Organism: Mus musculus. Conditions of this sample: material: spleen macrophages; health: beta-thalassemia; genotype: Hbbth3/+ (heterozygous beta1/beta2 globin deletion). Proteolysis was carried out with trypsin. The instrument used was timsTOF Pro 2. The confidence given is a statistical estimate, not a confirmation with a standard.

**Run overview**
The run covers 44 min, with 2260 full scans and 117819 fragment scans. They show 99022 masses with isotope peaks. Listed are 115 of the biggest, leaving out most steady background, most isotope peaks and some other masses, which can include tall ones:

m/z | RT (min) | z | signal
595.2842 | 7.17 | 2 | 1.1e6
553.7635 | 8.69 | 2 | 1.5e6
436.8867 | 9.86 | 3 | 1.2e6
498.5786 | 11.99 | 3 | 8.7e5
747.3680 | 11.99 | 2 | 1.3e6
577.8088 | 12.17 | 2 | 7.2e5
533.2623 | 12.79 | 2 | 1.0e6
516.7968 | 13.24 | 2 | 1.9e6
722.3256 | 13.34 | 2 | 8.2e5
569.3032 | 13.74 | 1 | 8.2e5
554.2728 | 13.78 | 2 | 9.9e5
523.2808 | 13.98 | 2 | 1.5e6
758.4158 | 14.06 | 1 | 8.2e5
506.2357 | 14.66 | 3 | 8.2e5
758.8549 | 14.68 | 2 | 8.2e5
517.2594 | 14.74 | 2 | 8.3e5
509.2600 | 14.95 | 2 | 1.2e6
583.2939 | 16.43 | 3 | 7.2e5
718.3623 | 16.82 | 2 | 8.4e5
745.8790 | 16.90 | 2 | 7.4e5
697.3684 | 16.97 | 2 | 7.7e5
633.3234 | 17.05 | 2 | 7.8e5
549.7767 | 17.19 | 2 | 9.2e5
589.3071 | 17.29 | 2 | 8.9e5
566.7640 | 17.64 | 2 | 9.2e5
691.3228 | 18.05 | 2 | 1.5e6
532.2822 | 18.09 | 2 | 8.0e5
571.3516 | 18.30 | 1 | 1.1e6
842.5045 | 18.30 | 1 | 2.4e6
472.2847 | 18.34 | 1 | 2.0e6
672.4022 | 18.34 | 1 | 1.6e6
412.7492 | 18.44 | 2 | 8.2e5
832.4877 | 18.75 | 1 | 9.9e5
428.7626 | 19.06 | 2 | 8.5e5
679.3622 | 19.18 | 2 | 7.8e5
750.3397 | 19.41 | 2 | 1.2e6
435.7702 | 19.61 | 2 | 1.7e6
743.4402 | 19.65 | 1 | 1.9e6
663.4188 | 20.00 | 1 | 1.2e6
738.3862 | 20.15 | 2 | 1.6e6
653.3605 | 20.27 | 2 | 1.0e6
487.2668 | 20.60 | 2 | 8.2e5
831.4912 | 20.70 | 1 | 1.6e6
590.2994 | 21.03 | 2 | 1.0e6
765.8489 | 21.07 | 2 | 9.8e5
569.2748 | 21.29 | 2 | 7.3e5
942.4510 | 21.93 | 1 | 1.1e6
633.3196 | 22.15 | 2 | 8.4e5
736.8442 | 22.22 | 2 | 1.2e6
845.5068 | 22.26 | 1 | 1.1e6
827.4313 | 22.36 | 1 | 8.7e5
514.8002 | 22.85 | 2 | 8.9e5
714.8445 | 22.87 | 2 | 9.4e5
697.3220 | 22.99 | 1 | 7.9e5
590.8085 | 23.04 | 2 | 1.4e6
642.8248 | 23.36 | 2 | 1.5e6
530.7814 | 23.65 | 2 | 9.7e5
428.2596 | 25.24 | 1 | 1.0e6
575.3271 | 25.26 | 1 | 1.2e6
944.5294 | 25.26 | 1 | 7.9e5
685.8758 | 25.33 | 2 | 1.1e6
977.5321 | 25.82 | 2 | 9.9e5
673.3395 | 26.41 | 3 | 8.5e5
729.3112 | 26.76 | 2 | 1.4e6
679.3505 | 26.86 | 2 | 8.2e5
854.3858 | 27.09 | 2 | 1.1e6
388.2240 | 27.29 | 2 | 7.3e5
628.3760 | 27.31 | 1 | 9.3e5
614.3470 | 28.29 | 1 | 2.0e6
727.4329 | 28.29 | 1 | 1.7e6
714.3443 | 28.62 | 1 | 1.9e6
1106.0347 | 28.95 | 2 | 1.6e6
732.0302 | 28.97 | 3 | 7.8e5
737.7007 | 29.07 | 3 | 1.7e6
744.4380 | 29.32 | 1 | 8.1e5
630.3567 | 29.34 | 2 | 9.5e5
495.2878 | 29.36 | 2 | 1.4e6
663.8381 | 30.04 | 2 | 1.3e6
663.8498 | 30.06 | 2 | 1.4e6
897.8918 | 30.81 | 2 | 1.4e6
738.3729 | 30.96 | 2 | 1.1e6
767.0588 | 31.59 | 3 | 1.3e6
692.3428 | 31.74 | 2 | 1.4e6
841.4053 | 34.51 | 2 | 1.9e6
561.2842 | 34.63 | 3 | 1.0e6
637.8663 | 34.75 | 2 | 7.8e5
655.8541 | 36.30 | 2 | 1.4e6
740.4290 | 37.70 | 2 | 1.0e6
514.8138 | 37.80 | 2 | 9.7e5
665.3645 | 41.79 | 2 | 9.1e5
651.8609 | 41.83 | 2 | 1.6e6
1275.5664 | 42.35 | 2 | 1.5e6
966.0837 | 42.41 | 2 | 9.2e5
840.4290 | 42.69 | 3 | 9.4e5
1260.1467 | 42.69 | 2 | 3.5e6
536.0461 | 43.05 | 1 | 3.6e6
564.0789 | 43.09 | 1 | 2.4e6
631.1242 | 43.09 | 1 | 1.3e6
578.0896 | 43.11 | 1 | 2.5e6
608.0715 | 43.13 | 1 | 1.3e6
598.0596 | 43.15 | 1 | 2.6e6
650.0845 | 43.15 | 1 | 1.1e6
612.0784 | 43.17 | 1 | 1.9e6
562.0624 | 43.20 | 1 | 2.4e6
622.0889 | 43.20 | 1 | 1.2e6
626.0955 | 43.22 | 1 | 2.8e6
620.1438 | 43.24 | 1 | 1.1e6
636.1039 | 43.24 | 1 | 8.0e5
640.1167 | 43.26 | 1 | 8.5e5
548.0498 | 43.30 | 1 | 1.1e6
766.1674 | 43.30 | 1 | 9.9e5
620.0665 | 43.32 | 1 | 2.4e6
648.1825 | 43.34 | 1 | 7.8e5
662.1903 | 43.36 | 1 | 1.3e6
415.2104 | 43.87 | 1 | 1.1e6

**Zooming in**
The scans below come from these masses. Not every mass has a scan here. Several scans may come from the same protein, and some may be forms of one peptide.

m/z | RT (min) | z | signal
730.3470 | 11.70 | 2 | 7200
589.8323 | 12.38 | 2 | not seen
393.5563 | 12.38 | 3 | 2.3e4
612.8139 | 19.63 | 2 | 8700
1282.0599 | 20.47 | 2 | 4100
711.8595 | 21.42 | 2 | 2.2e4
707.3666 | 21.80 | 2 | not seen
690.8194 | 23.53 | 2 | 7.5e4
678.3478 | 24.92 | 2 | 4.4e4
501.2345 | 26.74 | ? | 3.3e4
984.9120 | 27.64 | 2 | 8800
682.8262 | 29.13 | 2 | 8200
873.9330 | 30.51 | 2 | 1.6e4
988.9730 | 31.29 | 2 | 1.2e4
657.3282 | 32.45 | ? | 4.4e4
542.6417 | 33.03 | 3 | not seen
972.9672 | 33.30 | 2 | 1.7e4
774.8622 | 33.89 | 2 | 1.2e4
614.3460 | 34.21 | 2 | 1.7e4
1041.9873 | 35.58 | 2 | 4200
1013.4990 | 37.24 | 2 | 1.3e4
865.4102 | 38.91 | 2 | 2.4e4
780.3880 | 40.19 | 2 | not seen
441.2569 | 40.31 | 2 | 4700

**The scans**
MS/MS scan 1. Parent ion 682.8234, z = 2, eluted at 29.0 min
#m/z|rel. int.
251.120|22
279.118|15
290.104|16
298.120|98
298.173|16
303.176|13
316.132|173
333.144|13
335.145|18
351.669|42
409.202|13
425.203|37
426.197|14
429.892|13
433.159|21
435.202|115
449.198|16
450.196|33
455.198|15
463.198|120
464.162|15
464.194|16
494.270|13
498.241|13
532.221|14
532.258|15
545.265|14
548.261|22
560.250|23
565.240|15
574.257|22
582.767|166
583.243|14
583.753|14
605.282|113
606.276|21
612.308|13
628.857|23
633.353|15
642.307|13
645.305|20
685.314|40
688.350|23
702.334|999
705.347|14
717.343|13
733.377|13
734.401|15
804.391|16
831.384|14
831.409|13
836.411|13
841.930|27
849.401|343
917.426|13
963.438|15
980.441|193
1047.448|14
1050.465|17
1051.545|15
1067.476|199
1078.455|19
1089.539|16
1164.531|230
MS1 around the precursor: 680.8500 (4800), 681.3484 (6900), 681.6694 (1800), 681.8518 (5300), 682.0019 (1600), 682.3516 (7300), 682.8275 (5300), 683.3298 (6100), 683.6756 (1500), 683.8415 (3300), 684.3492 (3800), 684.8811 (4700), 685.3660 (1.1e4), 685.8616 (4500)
Fragment ions: y2+ +C[Carbamidomethyl]R 335.145, y3+ +N 449.198, y4+ +V 548.261, y5+ +G 605.282, y6+ +P 702.334, y6++ 351.669, y7+ +F 849.401, y7++ 425.203, y8+ +M 980.441, y9+ +S 1067.476, y10+ +P 1164.531, y10++ 582.767, b3+ +SIP 298.173, y6-NH3+ 685.314, y10-NH3++ 574.257, b5-H2O+ 498.241, b6-H2O+ 645.305, MF-CO internal 251.120, MF internal 279.118, PSM-H2O internal 298.120, PSM internal 316.132, PSMF internal 463.198, PSMFP internal 560.250
Leading candidate: SIPSMFPGVNC[Carbamidomethyl]R
P(correct): 99%

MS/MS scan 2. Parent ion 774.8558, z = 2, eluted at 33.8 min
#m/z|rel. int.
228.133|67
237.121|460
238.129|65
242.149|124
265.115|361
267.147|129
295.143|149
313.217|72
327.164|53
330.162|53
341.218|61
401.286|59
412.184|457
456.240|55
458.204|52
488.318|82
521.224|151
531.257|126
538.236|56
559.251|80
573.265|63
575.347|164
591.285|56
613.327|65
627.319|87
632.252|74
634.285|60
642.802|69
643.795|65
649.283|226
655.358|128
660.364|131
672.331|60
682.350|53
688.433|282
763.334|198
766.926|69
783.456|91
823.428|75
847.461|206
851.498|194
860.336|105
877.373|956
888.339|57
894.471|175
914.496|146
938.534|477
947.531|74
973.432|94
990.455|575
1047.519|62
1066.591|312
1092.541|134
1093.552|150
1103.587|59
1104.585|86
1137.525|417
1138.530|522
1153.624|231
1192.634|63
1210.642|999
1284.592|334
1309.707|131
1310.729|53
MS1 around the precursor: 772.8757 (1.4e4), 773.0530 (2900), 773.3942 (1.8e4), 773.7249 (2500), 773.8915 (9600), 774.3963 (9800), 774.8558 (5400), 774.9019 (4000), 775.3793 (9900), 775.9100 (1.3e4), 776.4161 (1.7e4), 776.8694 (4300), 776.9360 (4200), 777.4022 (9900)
Fragment ions: y3+ +C[Carbamidomethyl]WR 521.224, y4+ +Q 649.283, y5+ +N 763.334, y6+ +N 877.373, y7+ +I 990.455, y8+ +F 1137.525, y9+ +F 1284.592, y9++ 642.802, b2+ +TY 265.115, b3+ +F 412.184, b4+ +F 559.251, b5+ +I 672.331, y4-NH3+ 632.252, y6-NH3+ 860.336, y7-NH3+ 973.432, y9-NH3++ 634.285, a2+ 237.121, a4+ 531.257, IN internal 228.133, FF-CO internal 267.147, FF internal 295.143, YFF internal 458.204, y8+ isotope 1138.530
Leading candidate: TYFFINNQC[Carbamidomethyl]WR
P(correct): 99%

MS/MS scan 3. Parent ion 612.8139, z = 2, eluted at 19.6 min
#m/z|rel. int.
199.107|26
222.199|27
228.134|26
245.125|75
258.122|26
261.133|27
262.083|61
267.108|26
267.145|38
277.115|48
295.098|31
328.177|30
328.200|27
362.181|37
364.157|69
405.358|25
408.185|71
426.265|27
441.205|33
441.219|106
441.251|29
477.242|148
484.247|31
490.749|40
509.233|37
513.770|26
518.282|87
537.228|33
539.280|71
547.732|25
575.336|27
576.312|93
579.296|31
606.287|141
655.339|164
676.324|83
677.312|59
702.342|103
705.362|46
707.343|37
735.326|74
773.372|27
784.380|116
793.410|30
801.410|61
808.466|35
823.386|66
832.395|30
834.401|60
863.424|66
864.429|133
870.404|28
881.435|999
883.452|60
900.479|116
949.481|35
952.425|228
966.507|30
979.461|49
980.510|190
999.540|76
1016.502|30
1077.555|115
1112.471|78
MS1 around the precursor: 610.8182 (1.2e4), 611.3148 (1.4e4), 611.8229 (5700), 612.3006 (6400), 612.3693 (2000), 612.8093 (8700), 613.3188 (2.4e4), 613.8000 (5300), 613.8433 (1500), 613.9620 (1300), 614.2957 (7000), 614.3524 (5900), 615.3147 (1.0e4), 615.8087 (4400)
Fragment ions: y4+ 518.282, y5+ +H 655.339, y5++ 328.177, y6+ +E 784.380, y7+ +P 881.435, y7++ 441.219, y8+ +V 980.510, y8++ 490.749, y9+ +P 1077.555, y9++ 539.280, b2+ +FP 245.125, b4+ +VP 441.251, b6+ +EH 707.343, b8+ +LE 949.481, y7-H2O+ 863.424, EH internal 267.108, PEH internal 364.157, PEHL internal 477.242, EHLE internal 509.233, PEHLE internal 606.287, PEHLEE internal 735.326
Leading candidate: FPVPEHLEEK
P(correct): 99%

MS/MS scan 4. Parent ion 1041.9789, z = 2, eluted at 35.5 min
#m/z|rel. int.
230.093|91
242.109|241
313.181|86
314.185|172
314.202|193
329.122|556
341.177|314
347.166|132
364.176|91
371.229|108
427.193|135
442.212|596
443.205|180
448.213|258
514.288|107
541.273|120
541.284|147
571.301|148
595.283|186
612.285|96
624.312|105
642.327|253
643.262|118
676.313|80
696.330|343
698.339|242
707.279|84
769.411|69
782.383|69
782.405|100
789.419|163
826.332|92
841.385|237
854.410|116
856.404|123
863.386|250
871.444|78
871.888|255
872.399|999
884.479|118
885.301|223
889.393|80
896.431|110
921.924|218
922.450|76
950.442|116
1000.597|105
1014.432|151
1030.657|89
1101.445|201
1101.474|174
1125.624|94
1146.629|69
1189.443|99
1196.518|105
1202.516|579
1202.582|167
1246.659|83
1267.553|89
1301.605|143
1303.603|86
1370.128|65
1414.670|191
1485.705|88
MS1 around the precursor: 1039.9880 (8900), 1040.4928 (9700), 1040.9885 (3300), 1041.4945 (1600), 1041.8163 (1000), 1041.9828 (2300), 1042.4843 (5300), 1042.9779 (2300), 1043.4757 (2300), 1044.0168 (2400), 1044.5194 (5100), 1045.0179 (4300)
Fragment ions: y3+ +GDR 347.166, y4+ +T 448.213, y5+ +F 595.283, y6+ +T 696.330, y8+ +SA 854.410, y9+ +C[Carbamidomethyl] 1014.432, y10+ +S 1101.474, y11+ +T 1202.516, y13+ +LV 1414.670, y14+ +A 1485.705, y16++ +PC[Carbamidomethyl] 871.888, b3+ +[Acetyl]-AAG 242.109, b4+ +V 341.177, b8+ 782.383, y16-NH3++ 863.386, PC[Carbamidomethyl]AL internal 442.212, PC[Carbamidomethyl]ALVT internal 642.327
Leading candidate: [Acetyl]-AAGVPC[Carbamidomethyl]ALVTSC[Carbamidomethyl]SATFTGDR
P(correct): 99%

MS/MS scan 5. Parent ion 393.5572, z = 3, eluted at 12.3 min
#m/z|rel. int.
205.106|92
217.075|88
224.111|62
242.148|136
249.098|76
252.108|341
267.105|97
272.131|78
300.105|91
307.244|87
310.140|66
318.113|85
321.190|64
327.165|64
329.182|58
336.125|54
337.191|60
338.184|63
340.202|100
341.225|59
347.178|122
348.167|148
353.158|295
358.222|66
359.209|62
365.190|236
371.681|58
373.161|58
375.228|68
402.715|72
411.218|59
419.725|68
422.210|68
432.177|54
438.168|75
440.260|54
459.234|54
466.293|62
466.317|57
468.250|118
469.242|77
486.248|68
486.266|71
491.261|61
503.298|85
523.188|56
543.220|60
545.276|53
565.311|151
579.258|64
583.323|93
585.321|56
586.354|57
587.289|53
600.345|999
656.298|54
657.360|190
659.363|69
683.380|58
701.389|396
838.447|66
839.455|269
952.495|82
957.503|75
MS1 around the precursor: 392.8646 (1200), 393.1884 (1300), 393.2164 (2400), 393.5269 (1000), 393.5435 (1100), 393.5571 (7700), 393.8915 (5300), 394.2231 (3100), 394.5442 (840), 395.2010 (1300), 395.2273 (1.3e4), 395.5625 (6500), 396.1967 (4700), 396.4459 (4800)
Fragment ions: y3+ +LSR 375.228, y4+ +Q 503.298, y5+ +P 600.345, y6+ +T 701.389, y7+ +H 838.447, y7++ 419.725, y8+ +N 952.495, b3+ +IIN 341.225, b7++ 402.715, y4-NH3+ 486.266, y5-NH3+ 583.323, y6-H2O+ 683.380, y7-NH3++ 411.218, b6-NH3+ 659.363, TPQ internal 327.165, QLS internal 329.182, INH internal 365.190
Leading candidate: IINHTPQLSR
P(correct): 99%

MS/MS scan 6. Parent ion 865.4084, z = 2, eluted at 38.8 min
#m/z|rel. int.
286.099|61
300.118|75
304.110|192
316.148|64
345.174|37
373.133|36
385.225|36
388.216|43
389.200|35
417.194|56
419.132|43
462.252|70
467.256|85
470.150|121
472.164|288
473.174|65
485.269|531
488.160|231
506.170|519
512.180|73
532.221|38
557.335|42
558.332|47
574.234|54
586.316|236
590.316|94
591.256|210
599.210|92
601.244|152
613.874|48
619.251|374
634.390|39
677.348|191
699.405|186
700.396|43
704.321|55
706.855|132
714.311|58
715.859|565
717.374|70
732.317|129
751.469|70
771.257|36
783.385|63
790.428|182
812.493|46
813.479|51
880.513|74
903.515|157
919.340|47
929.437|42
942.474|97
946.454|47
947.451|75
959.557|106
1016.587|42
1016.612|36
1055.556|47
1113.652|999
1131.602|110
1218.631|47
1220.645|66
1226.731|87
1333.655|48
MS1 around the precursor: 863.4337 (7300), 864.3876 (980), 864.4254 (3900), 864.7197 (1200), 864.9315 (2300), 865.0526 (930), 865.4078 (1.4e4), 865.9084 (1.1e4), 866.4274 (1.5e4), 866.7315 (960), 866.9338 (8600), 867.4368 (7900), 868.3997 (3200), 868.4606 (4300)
Fragment ions: y4+ 388.216, y5+ +P 485.269, y6+ +T 586.316, y7+ +L 699.405, y8+ +L 812.493, y9+ +F 959.557, y11+ +GD 1131.602, y12+ +S 1218.631, y13+ +D 1333.655, y14++ +P 715.859, b5+ 512.180, b6+ +S 599.210, b8+ +GD 771.257, y5-H2O+ 467.256, y14-H2O++ 706.855, PDS internal 300.118, PDSGD internal 472.164
Leading candidate: C[Pyro-carbamidomethyl]GVPDSGDFLLTPGSPK
P(correct): 70%
Also possible: something unlisted [30%]

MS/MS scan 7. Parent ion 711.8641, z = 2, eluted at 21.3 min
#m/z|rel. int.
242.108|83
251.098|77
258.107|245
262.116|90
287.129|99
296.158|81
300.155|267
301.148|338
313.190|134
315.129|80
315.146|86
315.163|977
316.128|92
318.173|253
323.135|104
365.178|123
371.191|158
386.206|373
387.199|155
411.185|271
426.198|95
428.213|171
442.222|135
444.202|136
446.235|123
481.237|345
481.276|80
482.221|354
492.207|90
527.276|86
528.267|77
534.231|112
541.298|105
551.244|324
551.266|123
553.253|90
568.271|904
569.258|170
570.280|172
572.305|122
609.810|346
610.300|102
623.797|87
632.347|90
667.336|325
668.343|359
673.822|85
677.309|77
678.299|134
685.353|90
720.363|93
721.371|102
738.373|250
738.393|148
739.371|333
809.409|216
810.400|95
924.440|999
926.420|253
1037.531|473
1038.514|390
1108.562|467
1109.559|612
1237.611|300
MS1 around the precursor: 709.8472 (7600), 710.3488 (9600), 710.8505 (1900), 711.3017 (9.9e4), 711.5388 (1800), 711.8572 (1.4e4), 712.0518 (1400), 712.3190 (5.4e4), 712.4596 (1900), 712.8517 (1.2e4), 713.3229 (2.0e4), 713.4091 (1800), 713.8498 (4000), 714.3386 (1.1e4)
Fragment ions: y3+ +NGK 318.173, y4+ +Y 481.237, y5+ +S 568.271, y6+ +V 667.336, y7+ +A 738.373, y8+ +A 809.409, y9+ +D 924.440, y10+ +I 1037.531, y11+ +A 1108.562, y13++ +VQ 668.343, b3+ +SVQ 315.163, b4+ +A 386.206, b7+ +IDA 685.353, y3-NH3+ 301.148, y5-NH3+ 551.244, y7-H2O+ 720.363, y12-H2O++ 609.810, y12-NH3++ 610.300, b5-H2O+ 481.276, b8-NH3+ 739.371, DAA internal 258.107, AID internal 300.155, AIDA internal 371.191, QAID internal 428.213, y11+ isotope 1109.559
Leading candidate: SVQAIDAAVSYNGK
P(correct): 99%

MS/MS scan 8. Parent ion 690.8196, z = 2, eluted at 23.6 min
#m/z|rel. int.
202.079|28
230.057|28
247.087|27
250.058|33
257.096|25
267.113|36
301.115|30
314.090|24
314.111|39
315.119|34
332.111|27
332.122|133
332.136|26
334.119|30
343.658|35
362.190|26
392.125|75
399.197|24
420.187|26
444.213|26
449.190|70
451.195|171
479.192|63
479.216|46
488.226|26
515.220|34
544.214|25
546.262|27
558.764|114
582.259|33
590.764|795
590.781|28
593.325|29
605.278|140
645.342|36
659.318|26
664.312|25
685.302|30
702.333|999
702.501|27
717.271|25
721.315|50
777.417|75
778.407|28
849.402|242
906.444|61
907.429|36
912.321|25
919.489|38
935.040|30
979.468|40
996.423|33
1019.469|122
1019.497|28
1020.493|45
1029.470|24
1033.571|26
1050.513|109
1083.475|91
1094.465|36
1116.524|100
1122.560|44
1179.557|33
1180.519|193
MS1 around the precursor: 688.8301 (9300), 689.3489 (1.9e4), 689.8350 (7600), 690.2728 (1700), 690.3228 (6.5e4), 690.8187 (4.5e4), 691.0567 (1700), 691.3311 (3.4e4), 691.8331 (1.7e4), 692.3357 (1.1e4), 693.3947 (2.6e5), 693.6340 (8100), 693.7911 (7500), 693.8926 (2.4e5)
Against scan 1, the neutral mass is about 15.99 Da heavier. Shared peaks include scan 1's y3+, y5+, y6+ and y7+. Shifted by that mass, divided by the ion's charge: that scan's y9+ to 1083.475, y10+ to 1180.519, y10++ to 590.764.
Fragment ions: y3+ +NC[Carbamidomethyl]R 449.190, y5+ +GV 605.278, y6+ +P 702.333, y7+ +F 849.402, y9+ +SM[Oxidation] 1083.475, y10+ +P 1180.519, y10++ 590.764, y6-NH3+ 685.302, y9-CH4SO+ 1019.469, y10-CH4SO+ 1116.524, y10-CH4SO++ 558.764, b10-NH3+ 1029.470, PSM[Oxidation]F internal 479.192
Leading candidate: SIPSM[Oxidation]FPGVNC[Carbamidomethyl]R
P(correct): 99%

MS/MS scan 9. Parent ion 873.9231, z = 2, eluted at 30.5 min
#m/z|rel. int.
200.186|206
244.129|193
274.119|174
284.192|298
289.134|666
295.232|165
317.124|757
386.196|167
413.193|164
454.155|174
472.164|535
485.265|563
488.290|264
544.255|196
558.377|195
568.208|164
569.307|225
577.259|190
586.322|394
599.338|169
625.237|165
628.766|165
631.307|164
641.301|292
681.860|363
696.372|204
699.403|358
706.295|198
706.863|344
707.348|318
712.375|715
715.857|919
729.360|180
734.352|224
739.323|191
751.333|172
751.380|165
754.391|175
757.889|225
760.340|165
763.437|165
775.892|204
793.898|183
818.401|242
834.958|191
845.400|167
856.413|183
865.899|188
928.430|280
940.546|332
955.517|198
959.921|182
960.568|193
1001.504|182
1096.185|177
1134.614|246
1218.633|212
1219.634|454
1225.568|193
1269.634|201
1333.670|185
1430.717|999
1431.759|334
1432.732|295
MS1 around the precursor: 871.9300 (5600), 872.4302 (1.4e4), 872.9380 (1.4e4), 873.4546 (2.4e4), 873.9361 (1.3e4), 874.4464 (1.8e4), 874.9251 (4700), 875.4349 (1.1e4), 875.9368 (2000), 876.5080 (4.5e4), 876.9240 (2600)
Fragment ions: y5+ 485.265, y6+ +T 586.322, y7+ +L 699.403, y12+ 1218.633, y13+ +D 1333.670, y14+ +P 1430.717, y14++ 715.857, y16++ +GV 793.898, b3+ +C[Carbamidomethyl]GV 317.124, y14-H2O++ 706.863, y14-NH3++ 707.348, a3+ 289.134, PDSGD internal 472.164
Leading candidate: C[Carbamidomethyl]GVPDSGDFLLTPGSPK
P(correct): 90%

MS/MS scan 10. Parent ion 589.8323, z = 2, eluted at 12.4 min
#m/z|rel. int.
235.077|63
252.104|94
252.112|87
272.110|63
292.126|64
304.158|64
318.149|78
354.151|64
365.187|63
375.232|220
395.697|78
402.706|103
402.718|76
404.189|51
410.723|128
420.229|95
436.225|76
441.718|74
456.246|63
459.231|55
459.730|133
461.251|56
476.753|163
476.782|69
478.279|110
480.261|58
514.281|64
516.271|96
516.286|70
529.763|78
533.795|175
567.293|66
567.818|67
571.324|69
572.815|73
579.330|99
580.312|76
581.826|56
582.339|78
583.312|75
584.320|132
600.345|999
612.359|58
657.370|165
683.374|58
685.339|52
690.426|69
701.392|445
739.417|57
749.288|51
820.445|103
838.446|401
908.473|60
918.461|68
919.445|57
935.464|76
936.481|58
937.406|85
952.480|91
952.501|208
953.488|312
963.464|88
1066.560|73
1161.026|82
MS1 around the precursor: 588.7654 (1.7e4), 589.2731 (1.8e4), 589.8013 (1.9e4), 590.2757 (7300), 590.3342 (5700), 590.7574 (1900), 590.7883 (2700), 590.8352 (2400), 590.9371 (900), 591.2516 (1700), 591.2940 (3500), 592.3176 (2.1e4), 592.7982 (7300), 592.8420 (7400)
The same neutral mass as scan 5, at another charge and at about the same time. Recurring here: that scan's b7++, y3+, y5+, y6+, y7+ and y8+.
Fragment ions: y3+ +LSR 375.232, y5+ +PQ 600.345, y6+ +T 701.392, y7+ +H 838.446, y8+ +N 952.501, y8++ 476.753, b4+ 478.279, b5+ +T 579.330, b7++ +PQ 402.718, y5-H2O+ 582.339, y5-NH3+ 583.312, y6-H2O+ 683.374, y7-H2O+ 820.445, y7-H2O++ 410.723, y8-NH3+ 935.464, b4-NH3+ 461.251
Leading candidate: IINHTPQLSR
P(correct): 99%

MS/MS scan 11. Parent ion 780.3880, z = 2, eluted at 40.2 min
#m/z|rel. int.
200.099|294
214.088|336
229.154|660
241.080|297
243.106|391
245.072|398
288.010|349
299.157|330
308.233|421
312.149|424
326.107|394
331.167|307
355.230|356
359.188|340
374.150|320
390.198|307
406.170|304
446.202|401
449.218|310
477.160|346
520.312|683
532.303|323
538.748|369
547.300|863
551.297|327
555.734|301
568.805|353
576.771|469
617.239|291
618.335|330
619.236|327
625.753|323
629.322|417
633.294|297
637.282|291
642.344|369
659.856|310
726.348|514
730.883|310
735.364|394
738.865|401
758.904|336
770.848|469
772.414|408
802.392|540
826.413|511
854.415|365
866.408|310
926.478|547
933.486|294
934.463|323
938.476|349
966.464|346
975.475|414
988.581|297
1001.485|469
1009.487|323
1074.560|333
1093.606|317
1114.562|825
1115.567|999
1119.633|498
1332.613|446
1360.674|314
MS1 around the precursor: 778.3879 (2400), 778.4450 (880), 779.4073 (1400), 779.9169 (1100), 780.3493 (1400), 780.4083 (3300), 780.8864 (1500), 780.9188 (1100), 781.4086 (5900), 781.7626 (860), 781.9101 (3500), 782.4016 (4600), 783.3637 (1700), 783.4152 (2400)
Fragment ions: y2+ +PL 229.154, y4+ +C[Carbamidomethyl]G 446.202, y11+ 1360.674, b2+ +AQ 200.099, b6+ 726.348, b7+ +Q 854.415, b8+ +F 1001.485, b9+ +L 1114.562, a7+ 826.413, b9+ isotope 1115.567
Leading candidate: AQEFIHQFLC[Carbamidomethyl]GPL
P(correct): 99%

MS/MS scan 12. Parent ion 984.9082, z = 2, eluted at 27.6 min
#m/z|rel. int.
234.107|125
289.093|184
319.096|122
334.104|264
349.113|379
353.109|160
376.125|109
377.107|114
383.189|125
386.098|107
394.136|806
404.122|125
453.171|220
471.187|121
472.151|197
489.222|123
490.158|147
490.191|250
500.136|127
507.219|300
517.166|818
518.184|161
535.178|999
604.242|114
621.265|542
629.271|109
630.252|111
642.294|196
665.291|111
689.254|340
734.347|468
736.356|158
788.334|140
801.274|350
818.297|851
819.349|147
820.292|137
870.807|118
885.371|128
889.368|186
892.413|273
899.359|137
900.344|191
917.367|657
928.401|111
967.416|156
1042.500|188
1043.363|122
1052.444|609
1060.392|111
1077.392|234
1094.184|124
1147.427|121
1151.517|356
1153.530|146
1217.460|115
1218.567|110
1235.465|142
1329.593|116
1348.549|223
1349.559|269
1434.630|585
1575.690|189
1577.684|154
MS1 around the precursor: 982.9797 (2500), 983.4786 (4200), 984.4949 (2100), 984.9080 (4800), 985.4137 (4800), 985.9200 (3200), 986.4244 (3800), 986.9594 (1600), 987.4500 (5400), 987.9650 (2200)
Fragment ions: y2+ +QS 234.107, y3+ +C[Carbamidomethyl] 394.136, y4+ +L 507.219, y5+ +N 621.265, y6+ +L 734.347, y8+ +SA 892.413, y9+ +C[Carbamidomethyl] 1052.444, y10+ +V 1151.517, y13+ +PGE 1434.630, b3+ +GEM[Oxidation] 334.104, b5+ +SN 535.178, b7+ +PG 689.254, b8+ +E 818.297, b9+ +V 917.367, b10+ +C[Carbamidomethyl] 1077.392, b12+ +SA 1235.465, b13+ +L 1348.549, b15+ +NL 1575.690, y3-H2O+ 376.125, y3-NH3+ 377.107, y4-NH3+ 490.191, y5-NH3+ 604.242, b5-H2O+ 517.166, b8-NH3+ 801.274, b9-H2O+ 899.359, b9-NH3+ 900.344, b12-H2O+ 1217.460, a9+ 889.368, C[Carbamidomethyl]Q internal 289.093, M[Oxidation]SN internal 349.113, PGEV internal 383.189, PGEVC[Carbamidomethyl]S internal 630.252, b13+ isotope 1349.559
Leading candidate: GEM[Oxidation]SNPGEVC[Carbamidomethyl]SALNLC[Carbamidomethyl]QS
P(correct): 99%

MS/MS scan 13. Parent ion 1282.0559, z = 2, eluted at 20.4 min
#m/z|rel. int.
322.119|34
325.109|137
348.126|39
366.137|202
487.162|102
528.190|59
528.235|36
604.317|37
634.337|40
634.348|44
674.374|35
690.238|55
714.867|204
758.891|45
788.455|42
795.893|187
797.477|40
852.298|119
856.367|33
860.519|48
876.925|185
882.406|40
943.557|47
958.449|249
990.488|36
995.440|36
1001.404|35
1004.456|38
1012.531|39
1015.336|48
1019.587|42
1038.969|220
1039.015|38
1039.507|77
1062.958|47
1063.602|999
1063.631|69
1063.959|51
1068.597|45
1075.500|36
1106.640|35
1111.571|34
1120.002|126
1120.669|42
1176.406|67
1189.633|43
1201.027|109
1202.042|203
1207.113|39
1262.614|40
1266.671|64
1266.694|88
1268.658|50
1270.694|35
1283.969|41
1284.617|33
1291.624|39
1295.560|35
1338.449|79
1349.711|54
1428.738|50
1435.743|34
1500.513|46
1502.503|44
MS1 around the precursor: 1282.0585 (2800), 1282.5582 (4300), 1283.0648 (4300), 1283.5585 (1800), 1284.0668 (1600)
Fragment ions: none
Leading candidate: unidentified

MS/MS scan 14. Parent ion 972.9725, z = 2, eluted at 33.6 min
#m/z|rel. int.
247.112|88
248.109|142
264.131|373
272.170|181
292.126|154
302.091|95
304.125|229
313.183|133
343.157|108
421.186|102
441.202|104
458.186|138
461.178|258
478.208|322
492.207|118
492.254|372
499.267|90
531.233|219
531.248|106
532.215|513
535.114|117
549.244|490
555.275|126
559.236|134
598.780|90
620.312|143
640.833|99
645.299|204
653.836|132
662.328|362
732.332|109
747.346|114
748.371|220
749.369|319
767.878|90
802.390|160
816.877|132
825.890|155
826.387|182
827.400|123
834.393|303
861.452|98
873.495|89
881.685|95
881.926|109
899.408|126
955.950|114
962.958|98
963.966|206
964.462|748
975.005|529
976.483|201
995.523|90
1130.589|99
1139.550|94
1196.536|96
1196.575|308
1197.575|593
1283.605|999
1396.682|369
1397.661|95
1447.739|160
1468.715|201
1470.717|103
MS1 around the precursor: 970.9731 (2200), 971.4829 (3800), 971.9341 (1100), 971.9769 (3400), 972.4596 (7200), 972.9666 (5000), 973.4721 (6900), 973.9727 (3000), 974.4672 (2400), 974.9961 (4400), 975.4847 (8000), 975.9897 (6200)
Fragment ions: y2+ +PR 272.170, y4+ +GY 492.254, y5+ +Q 620.312, y6+ +Q 748.371, y7+ +L 861.452, y8+ +D 976.483, y9+ +Y 1139.550, y10+ +G 1196.575, y10++ 598.780, y11+ +S 1283.605, y12+ +L 1396.682, y14++ +WA 827.400, b2+ +QY 292.126, b3+ +W 478.208, b4+ +A 549.244, b5+ +L 662.328, b6+ +S 749.369, b3-NH3+ 461.178, b4-H2O+ 531.233, b4-NH3+ 532.215, b5-NH3+ 645.299, b6-NH3+ 732.332, a2+ 264.131, p-H2O++ 963.966, p-NH3++ 964.462, YWA internal 421.186
Leading candidate: QYWALSGYDLQQGYPR
P(correct): 99%

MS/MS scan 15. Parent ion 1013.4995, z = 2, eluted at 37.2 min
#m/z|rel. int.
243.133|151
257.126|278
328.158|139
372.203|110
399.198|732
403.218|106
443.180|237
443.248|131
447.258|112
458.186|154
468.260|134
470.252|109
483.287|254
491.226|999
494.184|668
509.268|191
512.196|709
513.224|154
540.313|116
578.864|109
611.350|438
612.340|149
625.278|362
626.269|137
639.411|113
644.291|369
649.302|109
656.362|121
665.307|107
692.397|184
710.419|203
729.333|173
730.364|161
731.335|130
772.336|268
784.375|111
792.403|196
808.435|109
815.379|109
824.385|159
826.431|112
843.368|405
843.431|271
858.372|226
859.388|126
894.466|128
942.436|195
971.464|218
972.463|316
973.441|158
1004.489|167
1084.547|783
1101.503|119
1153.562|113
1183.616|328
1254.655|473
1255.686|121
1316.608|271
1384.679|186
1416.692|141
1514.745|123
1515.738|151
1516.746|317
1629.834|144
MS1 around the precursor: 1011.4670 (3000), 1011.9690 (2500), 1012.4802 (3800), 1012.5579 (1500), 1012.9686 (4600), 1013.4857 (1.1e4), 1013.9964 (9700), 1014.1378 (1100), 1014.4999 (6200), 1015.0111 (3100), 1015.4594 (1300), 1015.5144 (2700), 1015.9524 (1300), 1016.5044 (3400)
Fragment ions: y4+ 491.226, y6+ +TH 729.333, y7+ +E 858.372, y8+ +L 971.464, y9+ +L 1084.547, y10+ +V 1183.616, y11+ +A 1254.655, y14++ +SLE 792.403, b4+ 443.180, b7+ +SLE 772.336, b8+ +A 843.368, b9+ +V 942.436, b5-H2O+ 512.196, b6-H2O+ 625.278, b6-NH3+ 626.269, a8+ 815.379, p-H2O++ 1004.489
Leading candidate: Q[Ammonia-loss]TETSLEAVLLETHPC[Carbamidomethyl]SK
P(correct): 35%
Also possible: something unlisted [65%]

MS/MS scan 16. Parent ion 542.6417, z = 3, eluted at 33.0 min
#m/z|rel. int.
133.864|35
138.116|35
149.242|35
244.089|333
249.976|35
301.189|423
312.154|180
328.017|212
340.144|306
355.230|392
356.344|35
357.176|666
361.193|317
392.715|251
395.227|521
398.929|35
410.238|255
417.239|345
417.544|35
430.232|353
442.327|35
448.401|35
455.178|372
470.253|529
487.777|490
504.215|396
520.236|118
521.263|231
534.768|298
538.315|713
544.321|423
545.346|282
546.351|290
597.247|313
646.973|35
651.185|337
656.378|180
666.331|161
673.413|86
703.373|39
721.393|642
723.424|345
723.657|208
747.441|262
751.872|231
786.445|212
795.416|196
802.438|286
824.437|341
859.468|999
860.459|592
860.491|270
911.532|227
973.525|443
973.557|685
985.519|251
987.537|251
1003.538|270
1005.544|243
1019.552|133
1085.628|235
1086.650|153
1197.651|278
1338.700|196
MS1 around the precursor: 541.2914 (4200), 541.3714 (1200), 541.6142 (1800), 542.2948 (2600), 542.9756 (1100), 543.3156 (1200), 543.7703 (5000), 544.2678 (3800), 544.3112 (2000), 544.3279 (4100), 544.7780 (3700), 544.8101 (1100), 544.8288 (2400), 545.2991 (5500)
Fragment ions: y3+ +LER 417.239, y4+ +K 545.346, y6+ +EQ 802.438, y7+ +G 859.468, y7++ 430.232, y9+ +LL 1085.628, y12++ +LDQ 721.393, y5-NH3+ 656.378, y6-H2O++ 392.715, b4-H2O+ 395.227, QLL internal 355.230, LDQ internal 357.176
Leading candidate: AILDQLLGEQKLER
P(correct): 90%

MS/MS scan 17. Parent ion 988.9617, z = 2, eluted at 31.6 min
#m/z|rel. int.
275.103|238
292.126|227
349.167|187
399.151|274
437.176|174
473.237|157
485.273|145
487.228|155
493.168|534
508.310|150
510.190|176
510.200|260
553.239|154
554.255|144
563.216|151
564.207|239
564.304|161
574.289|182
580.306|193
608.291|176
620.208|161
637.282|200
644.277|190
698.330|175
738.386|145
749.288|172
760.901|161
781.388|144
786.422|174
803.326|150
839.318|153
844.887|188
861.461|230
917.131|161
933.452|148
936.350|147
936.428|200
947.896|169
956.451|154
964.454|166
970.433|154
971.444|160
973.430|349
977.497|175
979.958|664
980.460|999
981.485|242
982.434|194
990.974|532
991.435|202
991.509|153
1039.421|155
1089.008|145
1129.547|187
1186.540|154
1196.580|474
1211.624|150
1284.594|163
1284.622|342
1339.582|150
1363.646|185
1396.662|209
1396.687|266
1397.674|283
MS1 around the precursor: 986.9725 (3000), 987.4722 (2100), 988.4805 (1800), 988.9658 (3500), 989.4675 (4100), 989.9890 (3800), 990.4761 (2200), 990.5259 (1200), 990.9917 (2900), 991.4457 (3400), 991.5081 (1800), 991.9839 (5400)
Fragment ions: y7+ 861.461, y10+ +GYD 1196.580, y12+ +LS 1396.687, b2+ +QY 292.126, b3+ +W[Dioxidation] 510.200, b2-NH3+ 275.103, b3-NH3+ 493.168, b4-H2O+ 563.216, b4-NH3+ 564.207, b11-H2O+ 1339.582, p-H2O++ 979.958, p-NH3++ 980.460
Leading candidate: QYW[Dioxidation]ALSGYDLQQGYPR
P(correct): 30%
Also possible: something unlisted [70%]

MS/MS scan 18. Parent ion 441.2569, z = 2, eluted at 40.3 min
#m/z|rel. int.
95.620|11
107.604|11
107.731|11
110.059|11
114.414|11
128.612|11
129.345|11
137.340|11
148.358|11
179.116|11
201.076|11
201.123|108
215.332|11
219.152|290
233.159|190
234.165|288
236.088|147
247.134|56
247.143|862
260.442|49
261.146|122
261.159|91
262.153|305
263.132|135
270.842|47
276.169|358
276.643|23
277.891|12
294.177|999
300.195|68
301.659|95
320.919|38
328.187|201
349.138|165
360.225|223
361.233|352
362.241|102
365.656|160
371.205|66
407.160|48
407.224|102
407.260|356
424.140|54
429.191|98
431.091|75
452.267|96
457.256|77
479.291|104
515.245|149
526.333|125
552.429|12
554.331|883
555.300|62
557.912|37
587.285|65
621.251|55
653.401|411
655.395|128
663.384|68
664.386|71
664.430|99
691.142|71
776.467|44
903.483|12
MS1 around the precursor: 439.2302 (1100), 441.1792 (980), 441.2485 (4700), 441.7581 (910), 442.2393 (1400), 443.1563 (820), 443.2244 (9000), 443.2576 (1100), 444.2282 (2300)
Fragment ions: y2+ +FK 294.177, y3+ +L 407.260, y4+ +F 554.331, y5+ +V 653.401, b3+ +DLV 328.187, y2-H2O+ 276.169, a2+ 201.123, a3+ 300.195, LVF internal 360.225
Leading candidate: DLVFLFK
P(correct): 85%
Also possible: something unlisted [15%]

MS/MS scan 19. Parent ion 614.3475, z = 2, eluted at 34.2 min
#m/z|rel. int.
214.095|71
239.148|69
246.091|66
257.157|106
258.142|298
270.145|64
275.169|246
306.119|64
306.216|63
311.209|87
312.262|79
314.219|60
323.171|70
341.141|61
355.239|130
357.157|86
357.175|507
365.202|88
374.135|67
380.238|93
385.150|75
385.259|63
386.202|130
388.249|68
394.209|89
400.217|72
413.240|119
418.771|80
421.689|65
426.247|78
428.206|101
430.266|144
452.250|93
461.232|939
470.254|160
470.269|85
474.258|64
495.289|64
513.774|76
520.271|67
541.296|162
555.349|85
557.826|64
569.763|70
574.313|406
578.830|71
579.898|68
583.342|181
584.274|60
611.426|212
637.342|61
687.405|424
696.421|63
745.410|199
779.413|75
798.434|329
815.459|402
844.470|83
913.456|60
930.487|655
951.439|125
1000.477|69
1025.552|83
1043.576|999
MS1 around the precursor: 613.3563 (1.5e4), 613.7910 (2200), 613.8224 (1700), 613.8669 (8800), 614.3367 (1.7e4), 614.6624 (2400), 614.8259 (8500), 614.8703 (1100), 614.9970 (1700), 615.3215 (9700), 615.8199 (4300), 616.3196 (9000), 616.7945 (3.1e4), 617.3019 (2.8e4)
Fragment ions: y2+ +QK 275.169, y4+ +GE 461.232, y5+ +L 574.313, y6+ +L 687.405, y7+ +Q 815.459, y8+ +D 930.487, y9+ +L 1043.576, y10++ +I 578.830, b4+ 413.240, b5+ +Q 541.296, y2-NH3+ 258.142, y3-H2O+ 386.202, y7-NH3+ 798.434, y8-NH3+ 913.456, y9-H2O+ 1025.552, y9-NH3++ 513.774, LDQ internal 357.175
Leading candidate: AILDQLLGEQK
P(correct): 99%

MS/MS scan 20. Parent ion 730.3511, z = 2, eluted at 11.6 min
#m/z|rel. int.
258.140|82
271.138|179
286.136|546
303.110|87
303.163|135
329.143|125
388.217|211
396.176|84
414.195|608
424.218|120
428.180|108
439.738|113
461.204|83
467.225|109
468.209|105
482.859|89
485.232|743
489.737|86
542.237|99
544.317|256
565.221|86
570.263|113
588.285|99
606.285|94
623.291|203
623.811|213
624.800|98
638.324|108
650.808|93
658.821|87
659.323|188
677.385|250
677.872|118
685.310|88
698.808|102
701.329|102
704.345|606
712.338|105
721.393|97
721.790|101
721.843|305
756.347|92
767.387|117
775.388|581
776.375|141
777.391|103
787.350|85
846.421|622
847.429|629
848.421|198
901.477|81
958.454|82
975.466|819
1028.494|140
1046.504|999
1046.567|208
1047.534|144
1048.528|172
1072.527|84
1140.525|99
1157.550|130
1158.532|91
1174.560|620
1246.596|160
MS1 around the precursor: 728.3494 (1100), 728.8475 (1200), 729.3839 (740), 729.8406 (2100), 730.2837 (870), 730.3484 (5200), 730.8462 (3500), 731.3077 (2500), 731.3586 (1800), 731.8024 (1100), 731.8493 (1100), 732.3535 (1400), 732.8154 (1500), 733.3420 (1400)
Fragment ions: y4+ 388.217, y5+ +R 544.317, y6+ +C[Carbamidomethyl] 704.345, y7+ +A 775.388, y8+ +A 846.421, y9+ +E 975.466, y10+ +A 1046.504, y11+ +Q 1174.560, y12++ +A 623.291, y13++ +A 658.821, b3+ +[Acetyl]-TAA 286.136, b4+ +Q 414.195, b5+ +A 485.232, b7+ +EA 685.310, b8+ +A 756.347, y10-H2O+ 1028.494, b5-H2O+ 467.225, b5-NH3+ 468.209, a3+ 258.140, p-NH3++ 721.843, AAQ internal 271.138, AAC[Carbamidomethyl] internal 303.110, QAE internal 329.143, y8+ isotope 847.429
Leading candidate: [Acetyl]-TAAQAEAAC[Carbamidomethyl]RPSGK
P(correct): 99%

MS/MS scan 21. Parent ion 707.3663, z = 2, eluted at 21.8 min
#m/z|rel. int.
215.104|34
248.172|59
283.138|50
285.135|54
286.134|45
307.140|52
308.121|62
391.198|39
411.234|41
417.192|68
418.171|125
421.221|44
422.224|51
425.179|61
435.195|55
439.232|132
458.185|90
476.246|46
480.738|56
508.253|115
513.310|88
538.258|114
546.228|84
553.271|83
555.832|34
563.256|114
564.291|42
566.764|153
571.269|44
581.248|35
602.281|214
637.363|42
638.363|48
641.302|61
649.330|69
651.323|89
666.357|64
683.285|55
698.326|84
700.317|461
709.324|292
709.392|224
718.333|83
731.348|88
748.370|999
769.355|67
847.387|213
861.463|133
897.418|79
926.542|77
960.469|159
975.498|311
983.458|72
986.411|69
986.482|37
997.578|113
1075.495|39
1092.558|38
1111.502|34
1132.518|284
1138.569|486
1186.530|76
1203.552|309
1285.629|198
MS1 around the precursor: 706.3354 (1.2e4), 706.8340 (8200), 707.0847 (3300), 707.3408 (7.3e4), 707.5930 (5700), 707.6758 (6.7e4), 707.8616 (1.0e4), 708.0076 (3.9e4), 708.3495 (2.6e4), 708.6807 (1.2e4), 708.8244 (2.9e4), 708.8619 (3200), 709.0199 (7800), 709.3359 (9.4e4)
Fragment ions: y4+ 564.291, y5+ +S 651.323, y6+ +P 748.370, y7+ +L 861.463, y8+ +N 975.498, y9+ +Y 1138.569, y10+ +F 1285.629, b3+ +KFY 439.232, b4+ +N 553.271, b5+ +L 666.357, b9+ 1092.558, y6-NH3+ 731.348, y7-H2O++ 422.224, b3-H2O+ 421.221, b5-NH3+ 649.330, b9-NH3++ 538.258, a2+ 248.172, a3+ 411.234, a5+ 638.363, YNL internal 391.198, FYN internal 425.179
Leading candidate: KFYNLPSNQFR
P(correct): 99%

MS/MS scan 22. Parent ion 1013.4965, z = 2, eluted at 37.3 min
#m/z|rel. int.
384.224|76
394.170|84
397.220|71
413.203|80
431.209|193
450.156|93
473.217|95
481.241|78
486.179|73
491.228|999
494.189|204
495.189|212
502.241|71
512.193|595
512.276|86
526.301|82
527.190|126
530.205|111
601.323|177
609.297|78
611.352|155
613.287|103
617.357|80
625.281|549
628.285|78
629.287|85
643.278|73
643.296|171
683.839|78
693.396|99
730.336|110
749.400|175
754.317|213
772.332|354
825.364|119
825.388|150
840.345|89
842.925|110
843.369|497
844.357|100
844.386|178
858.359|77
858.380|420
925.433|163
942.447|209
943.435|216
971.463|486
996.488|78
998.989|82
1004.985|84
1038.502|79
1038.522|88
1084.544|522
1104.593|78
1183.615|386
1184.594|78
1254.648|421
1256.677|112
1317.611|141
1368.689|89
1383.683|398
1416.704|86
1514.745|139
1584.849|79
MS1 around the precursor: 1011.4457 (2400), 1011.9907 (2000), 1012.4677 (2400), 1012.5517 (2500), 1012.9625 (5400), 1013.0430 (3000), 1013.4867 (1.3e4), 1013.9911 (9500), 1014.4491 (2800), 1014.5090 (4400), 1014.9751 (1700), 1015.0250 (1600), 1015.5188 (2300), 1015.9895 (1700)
Fragment ions: y3+ +C[Carbamidomethyl]SK 394.170, y4+ +P 491.228, y5+ +H 628.285, y7+ +ET 858.380, y8+ +L 971.463, y9+ +L 1084.544, y10+ +V 1183.615, y11+ +A 1254.648, y12+ +E 1383.683, y15++ +TSL 842.925, b5+ 530.205, b6+ +L 643.296, b7+ +E 772.332, b8+ +A 843.369, b9+ +V 942.447, y4-H2O+ 473.217, y12-NH3++ 683.839, b5-H2O+ 512.193, b6-H2O+ 625.281, b7-H2O+ 754.317, b8-H2O+ 825.364, b9-NH3+ 925.433, b10-NH3+ 1038.502, p-NH3++ 1004.985, ETSL internal 431.209, LETH internal 481.241
Leading candidate: [Gln->pyro-Glu]-QTETSLEAVLLETHPC[Carbamidomethyl]SK
P(correct): 99%
Further peaks fit a co-eluting peptide: GAQAAIVVYDITNTDTFAR, charge 2, m/z 1013.51; its peaks: y5+ 609.297, b7+ 611.352, y9+ 1038.522, y13+ 1514.745

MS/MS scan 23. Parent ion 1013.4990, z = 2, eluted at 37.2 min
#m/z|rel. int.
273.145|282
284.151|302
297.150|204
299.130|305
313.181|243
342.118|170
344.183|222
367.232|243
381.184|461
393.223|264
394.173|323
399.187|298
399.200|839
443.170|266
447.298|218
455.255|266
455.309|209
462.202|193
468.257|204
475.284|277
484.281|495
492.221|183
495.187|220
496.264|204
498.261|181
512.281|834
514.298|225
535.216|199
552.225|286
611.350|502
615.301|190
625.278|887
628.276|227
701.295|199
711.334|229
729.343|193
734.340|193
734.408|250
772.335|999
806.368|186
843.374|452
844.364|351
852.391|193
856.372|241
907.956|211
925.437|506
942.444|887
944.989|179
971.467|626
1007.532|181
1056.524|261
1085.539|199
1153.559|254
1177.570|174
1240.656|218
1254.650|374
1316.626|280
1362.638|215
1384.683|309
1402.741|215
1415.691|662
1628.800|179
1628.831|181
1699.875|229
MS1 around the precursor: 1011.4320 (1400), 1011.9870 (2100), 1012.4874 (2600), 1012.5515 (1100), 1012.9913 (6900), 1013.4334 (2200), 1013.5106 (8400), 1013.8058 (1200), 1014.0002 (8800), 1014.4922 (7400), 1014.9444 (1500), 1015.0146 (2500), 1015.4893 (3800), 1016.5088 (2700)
Fragment ions: y3+ +C[Carbamidomethyl]SK 394.173, y5+ +HP 628.276, y6+ +T 729.343, y8+ +LE 971.467, y11+ +AVL 1254.650, b4+ 443.170, b7+ +SLE 772.335, b8+ +A 843.374, b9+ +V 942.444, y6-H2O+ 711.334, b6-H2O+ 625.278, LET internal 344.183
Leading candidate: Q[Ammonia-loss]TETSLEAVLLETHPC[Carbamidomethyl]SK
P(correct): 30%
Also possible: something unlisted [70%]

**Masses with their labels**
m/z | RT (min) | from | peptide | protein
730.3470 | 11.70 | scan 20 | [Acetyl]-TAAQAEAAC[Carbamidomethyl]RPSGK | Il1rn
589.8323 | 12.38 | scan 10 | IINHTPQLSR | Mmp8
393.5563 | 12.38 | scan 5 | IINHTPQLSR | Mmp8
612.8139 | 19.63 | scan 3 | FPVPEHLEEK | Mmp8
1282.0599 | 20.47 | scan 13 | no label | -
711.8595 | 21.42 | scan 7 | SVQAIDAAVSYNGK | Mmp8
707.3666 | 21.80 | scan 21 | KFYNLPSNQFR | Mmp8
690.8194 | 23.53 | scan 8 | SIPSM[Oxidation]FPGVNC[Carbamidomethyl]R | Mmp8
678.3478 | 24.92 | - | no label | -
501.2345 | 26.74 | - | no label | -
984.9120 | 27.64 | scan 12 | GEM[Oxidation]SNPGEVC[Carbamidomethyl]SALNLC[Carbamidomethyl]QS | Psap
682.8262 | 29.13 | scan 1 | SIPSMFPGVNC[Carbamidomethyl]R | Mmp8
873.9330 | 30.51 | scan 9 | C[Carbamidomethyl]GVPDSGDFLLTPGSPK | Mmp8
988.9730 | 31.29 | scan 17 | QYW[Dioxidation]ALSGYDLQQGYPR (only a guess) | Mmp8, if the peptide is right
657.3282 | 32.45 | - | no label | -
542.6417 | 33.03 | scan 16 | AILDQLLGEQKLER | Abcg3
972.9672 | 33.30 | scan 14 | QYWALSGYDLQQGYPR | Mmp8
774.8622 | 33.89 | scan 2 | TYFFINNQC[Carbamidomethyl]WR | Mmp8
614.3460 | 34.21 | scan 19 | AILDQLLGEQK | Abcg3
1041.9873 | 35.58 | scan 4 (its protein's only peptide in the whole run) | [Acetyl]-AAGVPC[Carbamidomethyl]ALVTSC[Carbamidomethyl]SATFTGDR | Aagab (rests on one peptide)
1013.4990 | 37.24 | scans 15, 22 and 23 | [Gln->pyro-Glu]-QTETSLEAVLLETHPC[Carbamidomethyl]SK | Psmg1
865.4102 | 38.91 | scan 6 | C[Pyro-carbamidomethyl]GVPDSGDFLLTPGSPK (uncertain) | Mmp8, if the peptide is right
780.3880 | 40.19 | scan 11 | AQEFIHQFLC[Carbamidomethyl]GPL | Inpp5b
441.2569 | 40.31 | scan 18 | DLVFLFK | Mmp8

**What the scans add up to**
- Scans 1, 2, 3, 5, 7, 8, 9, 10, 14, 18 and 21: 9 peptides of Neutrophil collagenase (Mmp8, O70138). These scans cover residues 21-30, 41-51, 91-107, 117-126, 339-345, 348-363, 373-397 and 412-423 of its 465 residues. Scans 6 and 17 may belong here too.
- Scans 16 and 19: 2 peptides of ATP-binding cassette sub-family G member 3 (Abcg3, Q99P81). These scans cover residues 340-353 of its 650 residues.